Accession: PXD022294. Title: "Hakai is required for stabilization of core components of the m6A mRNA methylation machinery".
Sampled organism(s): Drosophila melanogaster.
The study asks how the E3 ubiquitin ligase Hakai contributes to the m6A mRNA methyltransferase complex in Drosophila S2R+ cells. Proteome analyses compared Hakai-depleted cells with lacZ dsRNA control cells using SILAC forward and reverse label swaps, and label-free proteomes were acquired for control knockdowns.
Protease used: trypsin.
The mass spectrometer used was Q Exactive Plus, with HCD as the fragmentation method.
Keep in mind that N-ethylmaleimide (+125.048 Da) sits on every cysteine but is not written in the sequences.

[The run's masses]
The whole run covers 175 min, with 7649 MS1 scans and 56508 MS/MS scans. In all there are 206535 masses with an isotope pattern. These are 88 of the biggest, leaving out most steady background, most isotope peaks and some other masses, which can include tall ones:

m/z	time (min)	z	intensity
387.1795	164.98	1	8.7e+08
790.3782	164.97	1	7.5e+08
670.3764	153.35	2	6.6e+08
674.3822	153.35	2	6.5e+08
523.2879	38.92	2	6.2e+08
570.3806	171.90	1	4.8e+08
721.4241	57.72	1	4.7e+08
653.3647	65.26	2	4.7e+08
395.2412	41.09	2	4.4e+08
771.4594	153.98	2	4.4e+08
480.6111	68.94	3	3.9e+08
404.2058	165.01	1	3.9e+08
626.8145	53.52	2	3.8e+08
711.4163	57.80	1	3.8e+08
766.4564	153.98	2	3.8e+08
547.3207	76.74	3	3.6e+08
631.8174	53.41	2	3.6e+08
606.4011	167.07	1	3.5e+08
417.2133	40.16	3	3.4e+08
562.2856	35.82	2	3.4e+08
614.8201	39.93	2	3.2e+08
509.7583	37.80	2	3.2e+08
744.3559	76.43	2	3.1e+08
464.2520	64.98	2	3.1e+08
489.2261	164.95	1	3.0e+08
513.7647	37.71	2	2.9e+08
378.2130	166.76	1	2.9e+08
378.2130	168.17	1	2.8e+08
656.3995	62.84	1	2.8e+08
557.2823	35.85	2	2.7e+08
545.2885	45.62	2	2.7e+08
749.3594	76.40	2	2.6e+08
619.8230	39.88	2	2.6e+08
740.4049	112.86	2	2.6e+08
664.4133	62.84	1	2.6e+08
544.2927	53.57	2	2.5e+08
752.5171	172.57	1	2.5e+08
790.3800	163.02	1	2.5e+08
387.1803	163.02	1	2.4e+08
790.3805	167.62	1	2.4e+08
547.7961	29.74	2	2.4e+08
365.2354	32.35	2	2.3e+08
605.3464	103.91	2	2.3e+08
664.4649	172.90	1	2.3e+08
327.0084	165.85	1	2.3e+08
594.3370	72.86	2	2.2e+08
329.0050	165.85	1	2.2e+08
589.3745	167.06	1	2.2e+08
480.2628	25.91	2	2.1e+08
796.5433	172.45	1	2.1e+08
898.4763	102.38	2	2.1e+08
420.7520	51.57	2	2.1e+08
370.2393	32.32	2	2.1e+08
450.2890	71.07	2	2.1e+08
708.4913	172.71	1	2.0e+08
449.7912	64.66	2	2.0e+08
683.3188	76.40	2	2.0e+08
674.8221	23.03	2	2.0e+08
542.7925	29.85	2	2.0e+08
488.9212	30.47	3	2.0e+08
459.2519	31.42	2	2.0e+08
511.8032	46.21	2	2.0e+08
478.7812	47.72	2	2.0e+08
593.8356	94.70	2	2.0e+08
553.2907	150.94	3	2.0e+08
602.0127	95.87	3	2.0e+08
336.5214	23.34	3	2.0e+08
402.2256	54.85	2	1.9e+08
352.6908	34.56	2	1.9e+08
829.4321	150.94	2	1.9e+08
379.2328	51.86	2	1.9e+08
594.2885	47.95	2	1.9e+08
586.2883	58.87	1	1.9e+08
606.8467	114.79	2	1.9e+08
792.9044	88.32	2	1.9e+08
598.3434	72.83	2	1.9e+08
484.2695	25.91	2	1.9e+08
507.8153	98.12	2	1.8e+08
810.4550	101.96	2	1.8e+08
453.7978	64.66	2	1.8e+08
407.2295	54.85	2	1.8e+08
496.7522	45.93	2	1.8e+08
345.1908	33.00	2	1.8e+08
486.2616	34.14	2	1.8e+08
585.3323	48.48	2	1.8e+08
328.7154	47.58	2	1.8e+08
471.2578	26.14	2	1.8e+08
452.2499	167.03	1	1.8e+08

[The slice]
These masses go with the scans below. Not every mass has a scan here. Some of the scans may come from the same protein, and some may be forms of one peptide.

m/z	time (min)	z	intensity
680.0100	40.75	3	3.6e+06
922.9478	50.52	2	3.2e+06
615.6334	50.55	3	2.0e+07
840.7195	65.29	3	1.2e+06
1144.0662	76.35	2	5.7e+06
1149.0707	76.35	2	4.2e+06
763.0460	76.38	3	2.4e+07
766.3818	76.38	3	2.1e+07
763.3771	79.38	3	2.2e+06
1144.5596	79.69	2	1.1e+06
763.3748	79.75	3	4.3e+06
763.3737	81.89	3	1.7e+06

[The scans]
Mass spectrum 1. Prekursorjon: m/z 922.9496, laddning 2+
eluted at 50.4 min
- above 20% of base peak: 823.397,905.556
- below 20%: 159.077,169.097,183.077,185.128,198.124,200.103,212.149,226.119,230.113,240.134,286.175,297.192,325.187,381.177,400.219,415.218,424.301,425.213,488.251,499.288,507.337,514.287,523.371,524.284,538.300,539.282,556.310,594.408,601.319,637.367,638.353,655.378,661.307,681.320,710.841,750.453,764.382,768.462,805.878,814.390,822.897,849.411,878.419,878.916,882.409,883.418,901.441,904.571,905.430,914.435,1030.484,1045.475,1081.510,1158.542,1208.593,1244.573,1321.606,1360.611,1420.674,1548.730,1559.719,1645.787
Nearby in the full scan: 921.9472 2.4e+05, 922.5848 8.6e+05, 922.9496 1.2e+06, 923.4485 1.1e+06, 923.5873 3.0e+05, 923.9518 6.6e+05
Sequences that fit:
1. AQPQVYQEHYSVETR(+10): confident
Protein: MIP15702p (Pax, D3DMM0)
Fragment matches: 183.077 b2-NH3; 185.128 y1; 198.124 QP-CO internal; 200.103 b2; 226.119 QP internal; 286.175 y2; 325.187 PQV internal; 415.218 y3; 425.213 b4; 488.251 PQVY internal; 514.287 y4; 524.284 b5; 601.319 y5; 661.307 y10 2+; 710.841 y11 2+; 764.382 y6; 814.390 y13-H2O 2+; 823.397 y13 2+; 878.419 y14-H2O 2+; 878.916 y14-NH3 2+; 901.441 y7; 914.435 precursor-NH3 2+; 1030.484 y8; 1081.510 b9; 1158.542 y9; 1244.573 b10; 1321.606 y10; 1420.674 y11; 1548.730 y12; 1559.719 b13; 1645.787 y13

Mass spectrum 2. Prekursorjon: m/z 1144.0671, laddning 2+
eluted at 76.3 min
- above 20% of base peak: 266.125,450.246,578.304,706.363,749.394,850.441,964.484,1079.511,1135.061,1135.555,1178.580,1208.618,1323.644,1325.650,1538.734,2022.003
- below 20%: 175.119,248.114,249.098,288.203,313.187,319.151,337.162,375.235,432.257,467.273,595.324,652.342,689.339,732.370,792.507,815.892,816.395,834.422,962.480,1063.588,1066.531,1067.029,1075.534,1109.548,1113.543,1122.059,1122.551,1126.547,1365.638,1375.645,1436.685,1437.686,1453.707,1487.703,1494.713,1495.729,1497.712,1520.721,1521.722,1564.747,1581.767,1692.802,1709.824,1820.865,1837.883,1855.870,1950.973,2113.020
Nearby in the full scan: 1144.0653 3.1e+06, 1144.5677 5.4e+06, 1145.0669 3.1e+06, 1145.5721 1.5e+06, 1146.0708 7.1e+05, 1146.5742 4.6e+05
Sequences that fit:
1. HQALQQQQFVDNTPGYGSLR: confident
Protein: MIP15702p (Pax, D3DMM0)
Fragment matches: 175.119 y1; 248.114 b2-H2O; 249.098 b2-NH3; 266.125 b2; 288.203 y2; 313.187 QAL internal; 319.151 b3-H2O; 337.162 b3; 375.235 y3; 432.257 y4; 450.246 b4; 578.304 b5; 595.324 y5; 652.342 y6; 689.339 b6-NH3; 706.363 b6; 732.370 y7-NH3; 749.394 y7; 834.422 b7; 850.441 y8; 962.480 b8; 964.484 y9; 1066.531 y19-H2O 2+; 1067.029 y19-NH3 2+; 1075.534 y19 2+; 1079.511 y10; 1109.548 b9; 1135.061 precursor-H2O 2+; 1135.555 precursor-NH3 2+; 1178.580 y11; 1208.618 b10; 1323.644 b11; 1325.650 y12; 1436.685 y13-NH3; 1437.686 b12; 1453.707 y13; 1520.721 b13-H2O; 1521.722 b13-H2O M+1; 1538.734 b13; 1564.747 y14-NH3; 1581.767 y14; 1692.802 b15; 1709.824 y15; 1820.865 y16-NH3; 1837.883 y16; 1855.870 b16; 1950.973 y17; 2022.003 y18; 2113.020 b19

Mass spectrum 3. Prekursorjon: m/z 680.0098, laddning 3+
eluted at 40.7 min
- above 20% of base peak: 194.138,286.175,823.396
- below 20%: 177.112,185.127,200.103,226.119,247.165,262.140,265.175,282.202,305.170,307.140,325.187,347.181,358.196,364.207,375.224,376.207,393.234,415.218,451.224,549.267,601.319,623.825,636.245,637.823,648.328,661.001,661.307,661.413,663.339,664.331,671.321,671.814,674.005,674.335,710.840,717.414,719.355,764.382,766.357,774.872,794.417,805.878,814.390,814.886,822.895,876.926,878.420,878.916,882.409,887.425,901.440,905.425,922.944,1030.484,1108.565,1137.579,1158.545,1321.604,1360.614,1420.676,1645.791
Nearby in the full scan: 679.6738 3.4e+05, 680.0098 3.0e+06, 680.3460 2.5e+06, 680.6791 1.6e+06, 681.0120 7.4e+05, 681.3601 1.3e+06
Against scan 1, the neutral mass is about 193.12 Da heavier. Shared peaks include scan 1's y8, y9, y10, y10 2+, y11, y11 2+, y13 and y13 2+. Shifted by that mass: scan 1's b2 to 393.234 (b4 here), b5 to 717.414 (b7 here).
Sequences that fit:
1. GK(+8)AQPQVYQEHYSVETR(+10): confident
Protein: MIP15702p (Pax, D3DMM0)
Fragment matches: 177.112 b2-NH3; 185.127 y1; 194.138 b2; 200.103 AQ internal; 226.119 QP internal; 247.165 b3-H2O; 265.175 b3; 286.175 y2; 325.187 PQV internal; 375.224 b4-H2O; 376.207 b4-NH3; 393.234 b4; 415.218 y3; 451.224 y7 2+; 601.319 y5; 637.823 b11 2+; 661.001 y16 3+; 661.307 y10 2+; 674.005 precursor-H2O 3+; 674.335 precursor-NH3 3+; 710.840 y11 2+; 717.414 b7; 719.355 b12 2+; 764.382 y6; 766.357 y12-NH3 2+; 774.872 y12 2+; 814.390 y13-H2O 2+; 814.886 y13-NH3 2+; 823.396 y13 2+; 876.926 b15 2+; 878.420 y14-H2O 2+; 878.916 y14-NH3 2+; 887.425 y14 2+; 901.440 y7; 922.944 y15 2+; 1030.484 y8; 1137.579 b10; 1158.545 y9; 1321.604 y10; 1420.676 y11; 1645.791 y13

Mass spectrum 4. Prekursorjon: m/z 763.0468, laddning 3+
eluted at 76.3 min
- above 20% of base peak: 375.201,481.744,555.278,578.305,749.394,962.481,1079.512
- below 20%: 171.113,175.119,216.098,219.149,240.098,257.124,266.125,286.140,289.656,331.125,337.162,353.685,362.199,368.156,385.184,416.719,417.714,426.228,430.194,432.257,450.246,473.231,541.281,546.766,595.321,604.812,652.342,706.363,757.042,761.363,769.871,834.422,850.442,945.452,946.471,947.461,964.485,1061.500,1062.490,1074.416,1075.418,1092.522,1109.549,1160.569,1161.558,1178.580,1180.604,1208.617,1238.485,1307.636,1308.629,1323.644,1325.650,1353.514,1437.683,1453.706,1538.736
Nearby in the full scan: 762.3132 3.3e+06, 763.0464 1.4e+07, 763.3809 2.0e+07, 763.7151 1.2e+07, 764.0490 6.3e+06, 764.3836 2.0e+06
The same neutral mass as scan 2, in a different charge state and at about the same time. Recurring here: scan 2's y6, y7, y8, y9, y10, y11, y12 and y13.
Sequences that fit:
1. HQALQQQQFVDNTPGYGSLR: confident
Protein: MIP15702p (Pax, D3DMM0)
Fragment matches: 175.119 y1; 216.098 NT internal; 257.124 QQ internal; 266.125 b2; 289.656 b5 2+; 331.125 DNT internal; 337.162 b3; 353.685 b6 2+; 375.201 y7 2+; 385.184 QQQ internal; 416.719 y8-H2O 2+; 417.714 b7 2+; 430.194 VDNT internal; 432.257 y4; 450.246 b4; 473.231 b8-NH3 2+; 481.744 b8 2+; 546.766 b9-NH3 2+; 555.278 b9 2+; 578.305 b5; 595.321 y5; 604.812 b10 2+; 652.342 y6; 706.363 b6; 749.394 y7; 757.042 precursor-H2O 3+; 761.363 b13-NH3 2+; 769.871 b13 2+; 834.422 b7; 850.442 y8; 945.452 b8-NH3; 946.471 y9-H2O; 947.461 y9-NH3; 962.481 b8; 964.485 y9; 1061.500 y10-H2O; 1062.490 y10-NH3; 1079.512 y10; 1092.522 b9-NH3; 1109.549 b9; 1160.569 y11-H2O; 1161.558 y11-NH3; 1178.580 y11; 1208.617 b10; 1307.636 y12-H2O; 1308.629 y12-NH3; 1323.644 b11; 1325.650 y12; 1437.683 b12; 1453.706 y13; 1538.736 b13

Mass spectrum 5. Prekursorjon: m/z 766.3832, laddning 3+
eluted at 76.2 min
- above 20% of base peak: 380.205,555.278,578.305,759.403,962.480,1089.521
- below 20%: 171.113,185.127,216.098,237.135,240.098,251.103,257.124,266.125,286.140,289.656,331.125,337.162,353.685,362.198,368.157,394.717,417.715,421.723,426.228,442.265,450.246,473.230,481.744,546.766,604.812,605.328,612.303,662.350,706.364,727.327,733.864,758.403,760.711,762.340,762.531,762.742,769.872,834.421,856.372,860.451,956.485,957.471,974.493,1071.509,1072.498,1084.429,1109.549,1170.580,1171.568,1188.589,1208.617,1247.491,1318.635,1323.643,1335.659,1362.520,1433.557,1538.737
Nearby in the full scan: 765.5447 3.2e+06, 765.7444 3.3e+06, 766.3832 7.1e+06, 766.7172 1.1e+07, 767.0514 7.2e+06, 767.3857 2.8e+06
Against scan 2, the neutral mass is about 10.01 Da heavier. The peaks in common include that scan's b5, b6, b7, b8, b9, b10, b11 and b13. Shifted by that mass: that scan's y1 to 185.127, y4 to 442.265, y5 to 605.328, y6 to 662.350, y7 to 759.403.
Sequences that fit:
1. HQALQQQQFVDNTPGYGSLR(+10): confident
Protein: MIP15702p (Pax, D3DMM0)
Fragment matches: 185.127 y1; 216.098 NT internal; 257.124 QQ internal; 266.125 b2; 289.656 b5 2+; 331.125 DNT internal; 337.162 b3; 353.685 b6 2+; 380.205 y7 2+; 417.715 b7 2+; 421.723 y8-H2O 2+; 442.265 y4; 450.246 b4; 473.230 b8-NH3 2+; 481.744 b8 2+; 546.766 b9-NH3 2+; 555.278 b9 2+; 578.305 b5; 604.812 b10 2+; 605.328 y5; 662.350 y6; 706.364 b6; 759.403 y7; 760.711 precursor-NH3 3+; 769.872 b13 2+; 834.421 b7; 860.451 y8; 956.485 y9-H2O; 957.471 y9-NH3; 962.480 b8; 974.493 y9; 1071.509 y10-H2O; 1072.498 y10-NH3; 1089.521 y10; 1109.549 b9; 1170.580 y11-H2O; 1171.568 y11-NH3; 1188.589 y11; 1208.617 b10; 1318.635 y12-NH3; 1323.643 b11; 1335.659 y12; 1538.737 b13

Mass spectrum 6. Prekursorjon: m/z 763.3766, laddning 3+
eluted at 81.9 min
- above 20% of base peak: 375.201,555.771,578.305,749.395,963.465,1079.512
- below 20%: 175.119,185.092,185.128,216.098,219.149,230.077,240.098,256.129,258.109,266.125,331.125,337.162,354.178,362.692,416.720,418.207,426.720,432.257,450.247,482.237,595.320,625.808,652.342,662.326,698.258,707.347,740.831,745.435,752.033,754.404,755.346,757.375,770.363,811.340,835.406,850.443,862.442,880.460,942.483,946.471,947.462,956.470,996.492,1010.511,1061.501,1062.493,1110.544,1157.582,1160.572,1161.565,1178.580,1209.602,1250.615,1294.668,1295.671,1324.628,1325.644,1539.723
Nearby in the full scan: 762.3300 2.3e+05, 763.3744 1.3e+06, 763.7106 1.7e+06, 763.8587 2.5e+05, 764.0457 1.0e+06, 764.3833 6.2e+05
Compared with scan 2, the neutral mass is about 0.99 Da heavier. Recurring here: scan 2's y4, y5, y6, y7, y8, y10, y11 and y12. Moved by the same mass: that scan's b6 to 707.347, b7 to 835.406, b8 to 963.465, b9 to 1110.544, b10 to 1209.602.
Sequences that fit:
1. HQALQQ(deam)QQFVDNTPGYGSLR: probable
Protein: MIP15702p (Pax, D3DMM0)
Fragment matches: 175.119 y1; 185.128 AL internal; 216.098 NT internal; 230.077 DN internal; 256.129 TPG internal; 258.109 QQ(deam) internal; 266.125 b2; 331.125 DNT internal; 337.162 b3; 354.178 b6 2+; 375.201 y7 2+; 416.720 y8-H2O 2+; 418.207 b7 2+; 432.257 y4; 450.247 b4; 482.237 b8 2+; 555.771 b9 2+; 578.305 b5; 595.320 y5; 652.342 y6; 707.347 b6; 749.395 y7; 757.375 precursor-H2O 3+; 770.363 b13 2+; 835.406 b7; 850.443 y8; 946.471 y9-H2O; 947.462 y9-NH3; 963.465 b8; 1061.501 y10-H2O; 1062.493 y10-NH3; 1079.512 y10; 1110.544 b9; 1160.572 y11-H2O; 1161.565 y11-NH3; 1178.580 y11; 1209.602 b10; 1324.628 b11; 1325.644 y12; 1539.723 b13

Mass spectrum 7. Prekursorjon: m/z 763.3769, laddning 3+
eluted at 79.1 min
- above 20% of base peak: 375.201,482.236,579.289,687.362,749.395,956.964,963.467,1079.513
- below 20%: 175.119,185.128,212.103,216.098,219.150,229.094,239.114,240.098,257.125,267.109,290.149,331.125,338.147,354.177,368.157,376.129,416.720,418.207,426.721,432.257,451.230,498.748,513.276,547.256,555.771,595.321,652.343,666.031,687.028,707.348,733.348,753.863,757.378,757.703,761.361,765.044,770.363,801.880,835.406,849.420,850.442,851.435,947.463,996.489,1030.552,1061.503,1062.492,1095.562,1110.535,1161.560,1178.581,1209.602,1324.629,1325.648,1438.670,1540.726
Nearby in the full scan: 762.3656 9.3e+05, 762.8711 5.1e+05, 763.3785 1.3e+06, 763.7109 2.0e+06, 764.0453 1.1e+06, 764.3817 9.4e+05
Same precursor as scan 6, but 3 min earlier. A modification may sit on another residue here, which would move the fragments between the two sites. The peaks in common include that scan's y5, y6, y7, y7 2+, y8, y10, y11 and y12.
Sequences that fit:
1. HQ(deam)ALQQQQFVDNTPGYGSLR: confident
Protein: MIP15702p (Pax, D3DMM0)
Fragment matches: 175.119 y1; 185.128 AL internal; 216.098 NT internal; 239.114 a2; 257.125 QQ internal; 267.109 b2; 290.149 b5 2+; 331.125 DNT internal; 338.147 b3; 354.177 b6 2+; 375.201 y7 2+; 416.720 y8-H2O 2+; 418.207 b7 2+; 432.257 y4; 451.230 b4; 482.236 b8 2+; 547.256 b9-NH3 2+; 555.771 b9 2+; 579.289 b5; 595.321 y5; 652.343 y6; 707.348 b6; 749.395 y7; 757.378 precursor-H2O 3+; 757.703 precursor-NH3 3+; 761.361 b13-H2O 2+; 770.363 b13 2+; 835.406 b7; 850.442 y8; 947.463 y9-NH3; 963.467 b8; 1061.503 y10-H2O; 1062.492 y10-NH3; 1079.513 y10; 1110.535 b9; 1161.560 y11-NH3; 1178.581 y11; 1209.602 b10; 1324.629 b11; 1325.648 y12; 1438.670 b12

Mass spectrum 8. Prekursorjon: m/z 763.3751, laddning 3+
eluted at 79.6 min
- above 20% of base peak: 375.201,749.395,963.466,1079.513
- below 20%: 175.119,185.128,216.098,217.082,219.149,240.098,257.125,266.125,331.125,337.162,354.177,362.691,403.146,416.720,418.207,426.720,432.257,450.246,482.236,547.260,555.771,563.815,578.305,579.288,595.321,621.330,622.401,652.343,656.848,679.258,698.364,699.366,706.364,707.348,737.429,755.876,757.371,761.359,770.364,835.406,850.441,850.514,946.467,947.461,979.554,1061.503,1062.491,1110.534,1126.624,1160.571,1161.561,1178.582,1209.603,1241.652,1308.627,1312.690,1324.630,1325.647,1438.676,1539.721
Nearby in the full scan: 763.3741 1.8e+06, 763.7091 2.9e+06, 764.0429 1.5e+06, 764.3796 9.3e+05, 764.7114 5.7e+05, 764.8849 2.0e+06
Same precursor as scan 6, but 2 min earlier. A modification may sit on another residue here, which would move the fragments between the two sites. Recurring here: scan 6's y5, y6, y7, y7 2+, y8, y10, y11 and y12.
Sequences that fit:
1. HQALQ(deam)QQQFVDNTPGYGSLR: possible
2. HQALQQ(deam)QQFVDNTPGYGSLR: unlikely
Localization is not certain.
Protein: MIP15702p (Pax, D3DMM0)
Fragment matches, assuming the first: 175.119 y1; 185.128 AL internal; 216.098 NT internal; 257.125 QQ internal; 266.125 b2; 331.125 DNT internal; 337.162 b3; 354.177 b6 2+; 375.201 y7 2+; 416.720 y8-H2O 2+; 418.207 b7 2+; 432.257 y4; 450.246 b4; 482.236 b8 2+; 547.260 b9-NH3 2+; 555.771 b9 2+; 579.288 b5; 595.321 y5; 652.343 y6; 707.348 b6; 749.395 y7; 757.371 precursor-H2O 3+; 761.359 b13-H2O 2+; 770.364 b13 2+; 835.406 b7; 850.441 y8; 946.467 y9-H2O; 947.461 y9-NH3; 963.466 b8; 1061.503 y10-H2O; 1062.491 y10-NH3; 1079.513 y10; 1110.534 b9; 1160.571 y11-H2O; 1161.561 y11-NH3; 1178.582 y11; 1209.603 b10; 1308.627 y12-NH3; 1324.630 b11; 1325.647 y12; 1438.676 b12; 1539.721 b13

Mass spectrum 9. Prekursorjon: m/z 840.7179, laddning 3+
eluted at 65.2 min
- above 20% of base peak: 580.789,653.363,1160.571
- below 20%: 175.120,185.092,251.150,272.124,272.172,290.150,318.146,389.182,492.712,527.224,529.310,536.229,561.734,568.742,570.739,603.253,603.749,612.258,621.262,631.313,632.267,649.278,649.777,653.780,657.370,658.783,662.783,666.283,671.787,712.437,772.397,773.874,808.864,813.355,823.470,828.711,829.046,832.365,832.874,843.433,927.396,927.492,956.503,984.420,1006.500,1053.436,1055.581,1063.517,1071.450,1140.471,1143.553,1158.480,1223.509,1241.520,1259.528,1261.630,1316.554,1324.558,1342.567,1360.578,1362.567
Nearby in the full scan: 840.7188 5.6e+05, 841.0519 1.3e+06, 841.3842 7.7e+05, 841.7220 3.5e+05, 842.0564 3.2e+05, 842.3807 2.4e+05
Sequences that fit:
1. SPTAGHDFNGSSTTPGYAN(deam)QGSLPR: probable
2. SPTAGHDFNGSSTTPGYANQ(deam)GSLPR: unlikely
Localization is not certain.
Protein: MIP15702p (Pax, D3DMM0)
Fragment matches, assuming the first: 175.120 y1; 185.092 b2; 272.172 y2; 318.146 PGY internal; 389.182 PGYA internal; 492.712 b10 2+; 527.224 b11-H2O 2+; 529.310 y5; 536.229 b11 2+; 570.739 b12-H2O 2+; 580.789 y11 2+; 621.262 b13-H2O 2+; 631.313 y12 2+; 632.267 PGYAN(deam)Q internal; 657.370 y6; 666.283 b7; 671.787 b14-H2O 2+; 772.397 y7; 813.355 b8; 843.433 y8; 927.396 b9; 984.420 b10; 1006.500 y9; 1053.436 b11-H2O; 1063.517 y10; 1071.450 b11; 1140.471 b12-H2O; 1143.553 y11-NH3; 1158.480 b12; 1160.571 y11; 1241.520 b13-H2O; 1259.528 b13; 1261.630 y12; 1342.567 b14-H2O; 1360.578 b14

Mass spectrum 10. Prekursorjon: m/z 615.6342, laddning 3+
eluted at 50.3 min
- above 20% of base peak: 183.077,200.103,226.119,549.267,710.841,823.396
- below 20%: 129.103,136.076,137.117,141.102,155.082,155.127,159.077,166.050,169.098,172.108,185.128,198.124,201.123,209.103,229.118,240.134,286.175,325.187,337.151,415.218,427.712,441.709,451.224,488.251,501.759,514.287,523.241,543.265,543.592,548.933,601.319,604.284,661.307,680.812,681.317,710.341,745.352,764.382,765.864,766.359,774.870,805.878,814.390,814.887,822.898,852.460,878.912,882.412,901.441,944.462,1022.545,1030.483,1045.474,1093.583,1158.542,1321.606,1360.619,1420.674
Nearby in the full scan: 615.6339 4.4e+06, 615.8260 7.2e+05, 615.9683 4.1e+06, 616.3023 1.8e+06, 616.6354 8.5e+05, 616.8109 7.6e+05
Same neutral mass as scan 1, in a different charge state and at about the same time. Shared peaks include that scan's y7, y8, y9, y10, y10 2+, y11, y11 2+ and y13 2+.
Sequences that fit:
1. AQPQVYQEHYSVETR(+10): confident
Protein: MIP15702p (Pax, D3DMM0)
Fragment matches: 136.076 Imm-Y; 172.108 a2; 183.077 b2-NH3; 185.128 y1; 198.124 QP-CO internal; 200.103 b2; 201.123 VE-CO internal; 226.119 QP internal; 229.118 VE internal; 286.175 y2; 325.187 PQV internal; 415.218 y3; 451.224 y7 2+; 488.251 PQVY internal; 514.287 y4; 549.267 y13 3+; 601.319 y5; 661.307 y10 2+; 710.841 y11 2+; 745.352 PQVYQE internal; 764.382 y6; 765.864 y12-H2O 2+; 766.359 y12-NH3 2+; 774.870 y12 2+; 814.390 y13-H2O 2+; 814.887 y13-NH3 2+; 823.396 y13 2+; 878.912 y14-NH3 2+; 901.441 y7; 1030.483 y8; 1158.542 y9; 1321.606 y10; 1420.674 y11

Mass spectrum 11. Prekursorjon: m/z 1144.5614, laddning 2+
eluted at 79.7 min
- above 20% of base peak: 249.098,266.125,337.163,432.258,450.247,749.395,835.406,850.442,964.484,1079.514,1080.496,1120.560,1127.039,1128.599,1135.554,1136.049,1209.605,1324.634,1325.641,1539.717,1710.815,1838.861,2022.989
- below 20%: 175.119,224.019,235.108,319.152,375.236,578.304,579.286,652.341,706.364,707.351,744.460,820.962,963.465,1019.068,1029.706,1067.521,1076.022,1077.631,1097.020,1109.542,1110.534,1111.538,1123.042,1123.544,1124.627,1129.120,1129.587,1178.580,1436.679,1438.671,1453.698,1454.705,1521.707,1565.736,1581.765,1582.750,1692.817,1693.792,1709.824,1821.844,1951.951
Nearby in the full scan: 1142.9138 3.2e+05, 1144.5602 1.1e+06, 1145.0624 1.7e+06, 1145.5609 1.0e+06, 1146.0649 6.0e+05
The same neutral mass as scan 6, in a different charge state, but 2 min earlier. A modification may sit on another residue here, which would move the fragments between the two sites. The peaks in common include that scan's y1, y4, y6, y7, y8, y10, y11 and y12.
Sequences that fit:
1. HQALQQQ(deam)QFVDNTPGYGSLR: likely
2. HQALQQ(deam)QQFVDNTPGYGSLR: unlikely
3. HQALQ(deam)QQQFVDNTPGYGSLR: unlikely
Localization is not certain.
Protein: MIP15702p (Pax, D3DMM0)
Fragment matches, assuming the first: 175.119 y1; 249.098 b2-NH3; 266.125 b2; 319.152 b3-H2O; 337.163 b3; 375.236 y3; 432.258 y4; 450.247 b4; 578.304 b5; 652.341 y6; 706.364 b6; 749.395 y7; 835.406 b7; 850.442 y8; 963.465 b8; 964.484 y9; 1067.521 y19-NH3 2+; 1076.022 y19 2+; 1079.514 y10; 1110.534 b9; 1111.538 b9 M+1; 1135.554 precursor-H2O 2+; 1136.049 precursor-NH3 2+; 1178.580 y11; 1209.605 b10; 1324.634 b11; 1325.641 y12; 1436.679 y13-NH3; 1438.671 b12; 1453.698 y13; 1454.705 y13 M+1; 1521.707 b13-H2O; 1539.717 b13; 1565.736 y14-NH3; 1582.750 y14; 1693.792 b15; 1710.815 y15; 1821.844 y16-NH3; 1838.861 y16; 1951.951 y17; 2022.989 y18

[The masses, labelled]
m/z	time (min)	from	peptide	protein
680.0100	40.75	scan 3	GK(+8)AQPQVYQEHYSVETR(+10)	Pax
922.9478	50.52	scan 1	AQPQVYQEHYSVETR(+10)	Pax
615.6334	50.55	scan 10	AQPQVYQEHYSVETR(+10)	Pax
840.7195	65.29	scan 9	SPTAGHDFNGSSTTPGYAN(deam)QGSLPR (site uncertain)	Pax
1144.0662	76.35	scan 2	HQALQQQQFVDNTPGYGSLR	Pax
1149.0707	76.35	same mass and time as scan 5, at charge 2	HQALQQQQFVDNTPGYGSLR(+10)	Pax
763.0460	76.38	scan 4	HQALQQQQFVDNTPGYGSLR	Pax
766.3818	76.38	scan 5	HQALQQQQFVDNTPGYGSLR(+10)	Pax
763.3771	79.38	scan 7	HQ(deam)ALQQQQFVDNTPGYGSLR	Pax
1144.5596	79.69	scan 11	HQALQQQ(deam)QFVDNTPGYGSLR (site uncertain)	Pax
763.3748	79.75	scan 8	HQALQ(deam)QQQFVDNTPGYGSLR (site uncertain)	Pax
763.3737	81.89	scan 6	HQALQQ(deam)QQFVDNTPGYGSLR	Pax

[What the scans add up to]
- Scans 1, 2, 3, 4, 5, 6, 7, 8, 9, 10 and 11: 4 peptides of MIP15702p (Pax, D3DMM0). These scans cover residues 39-100 of its 563 residues.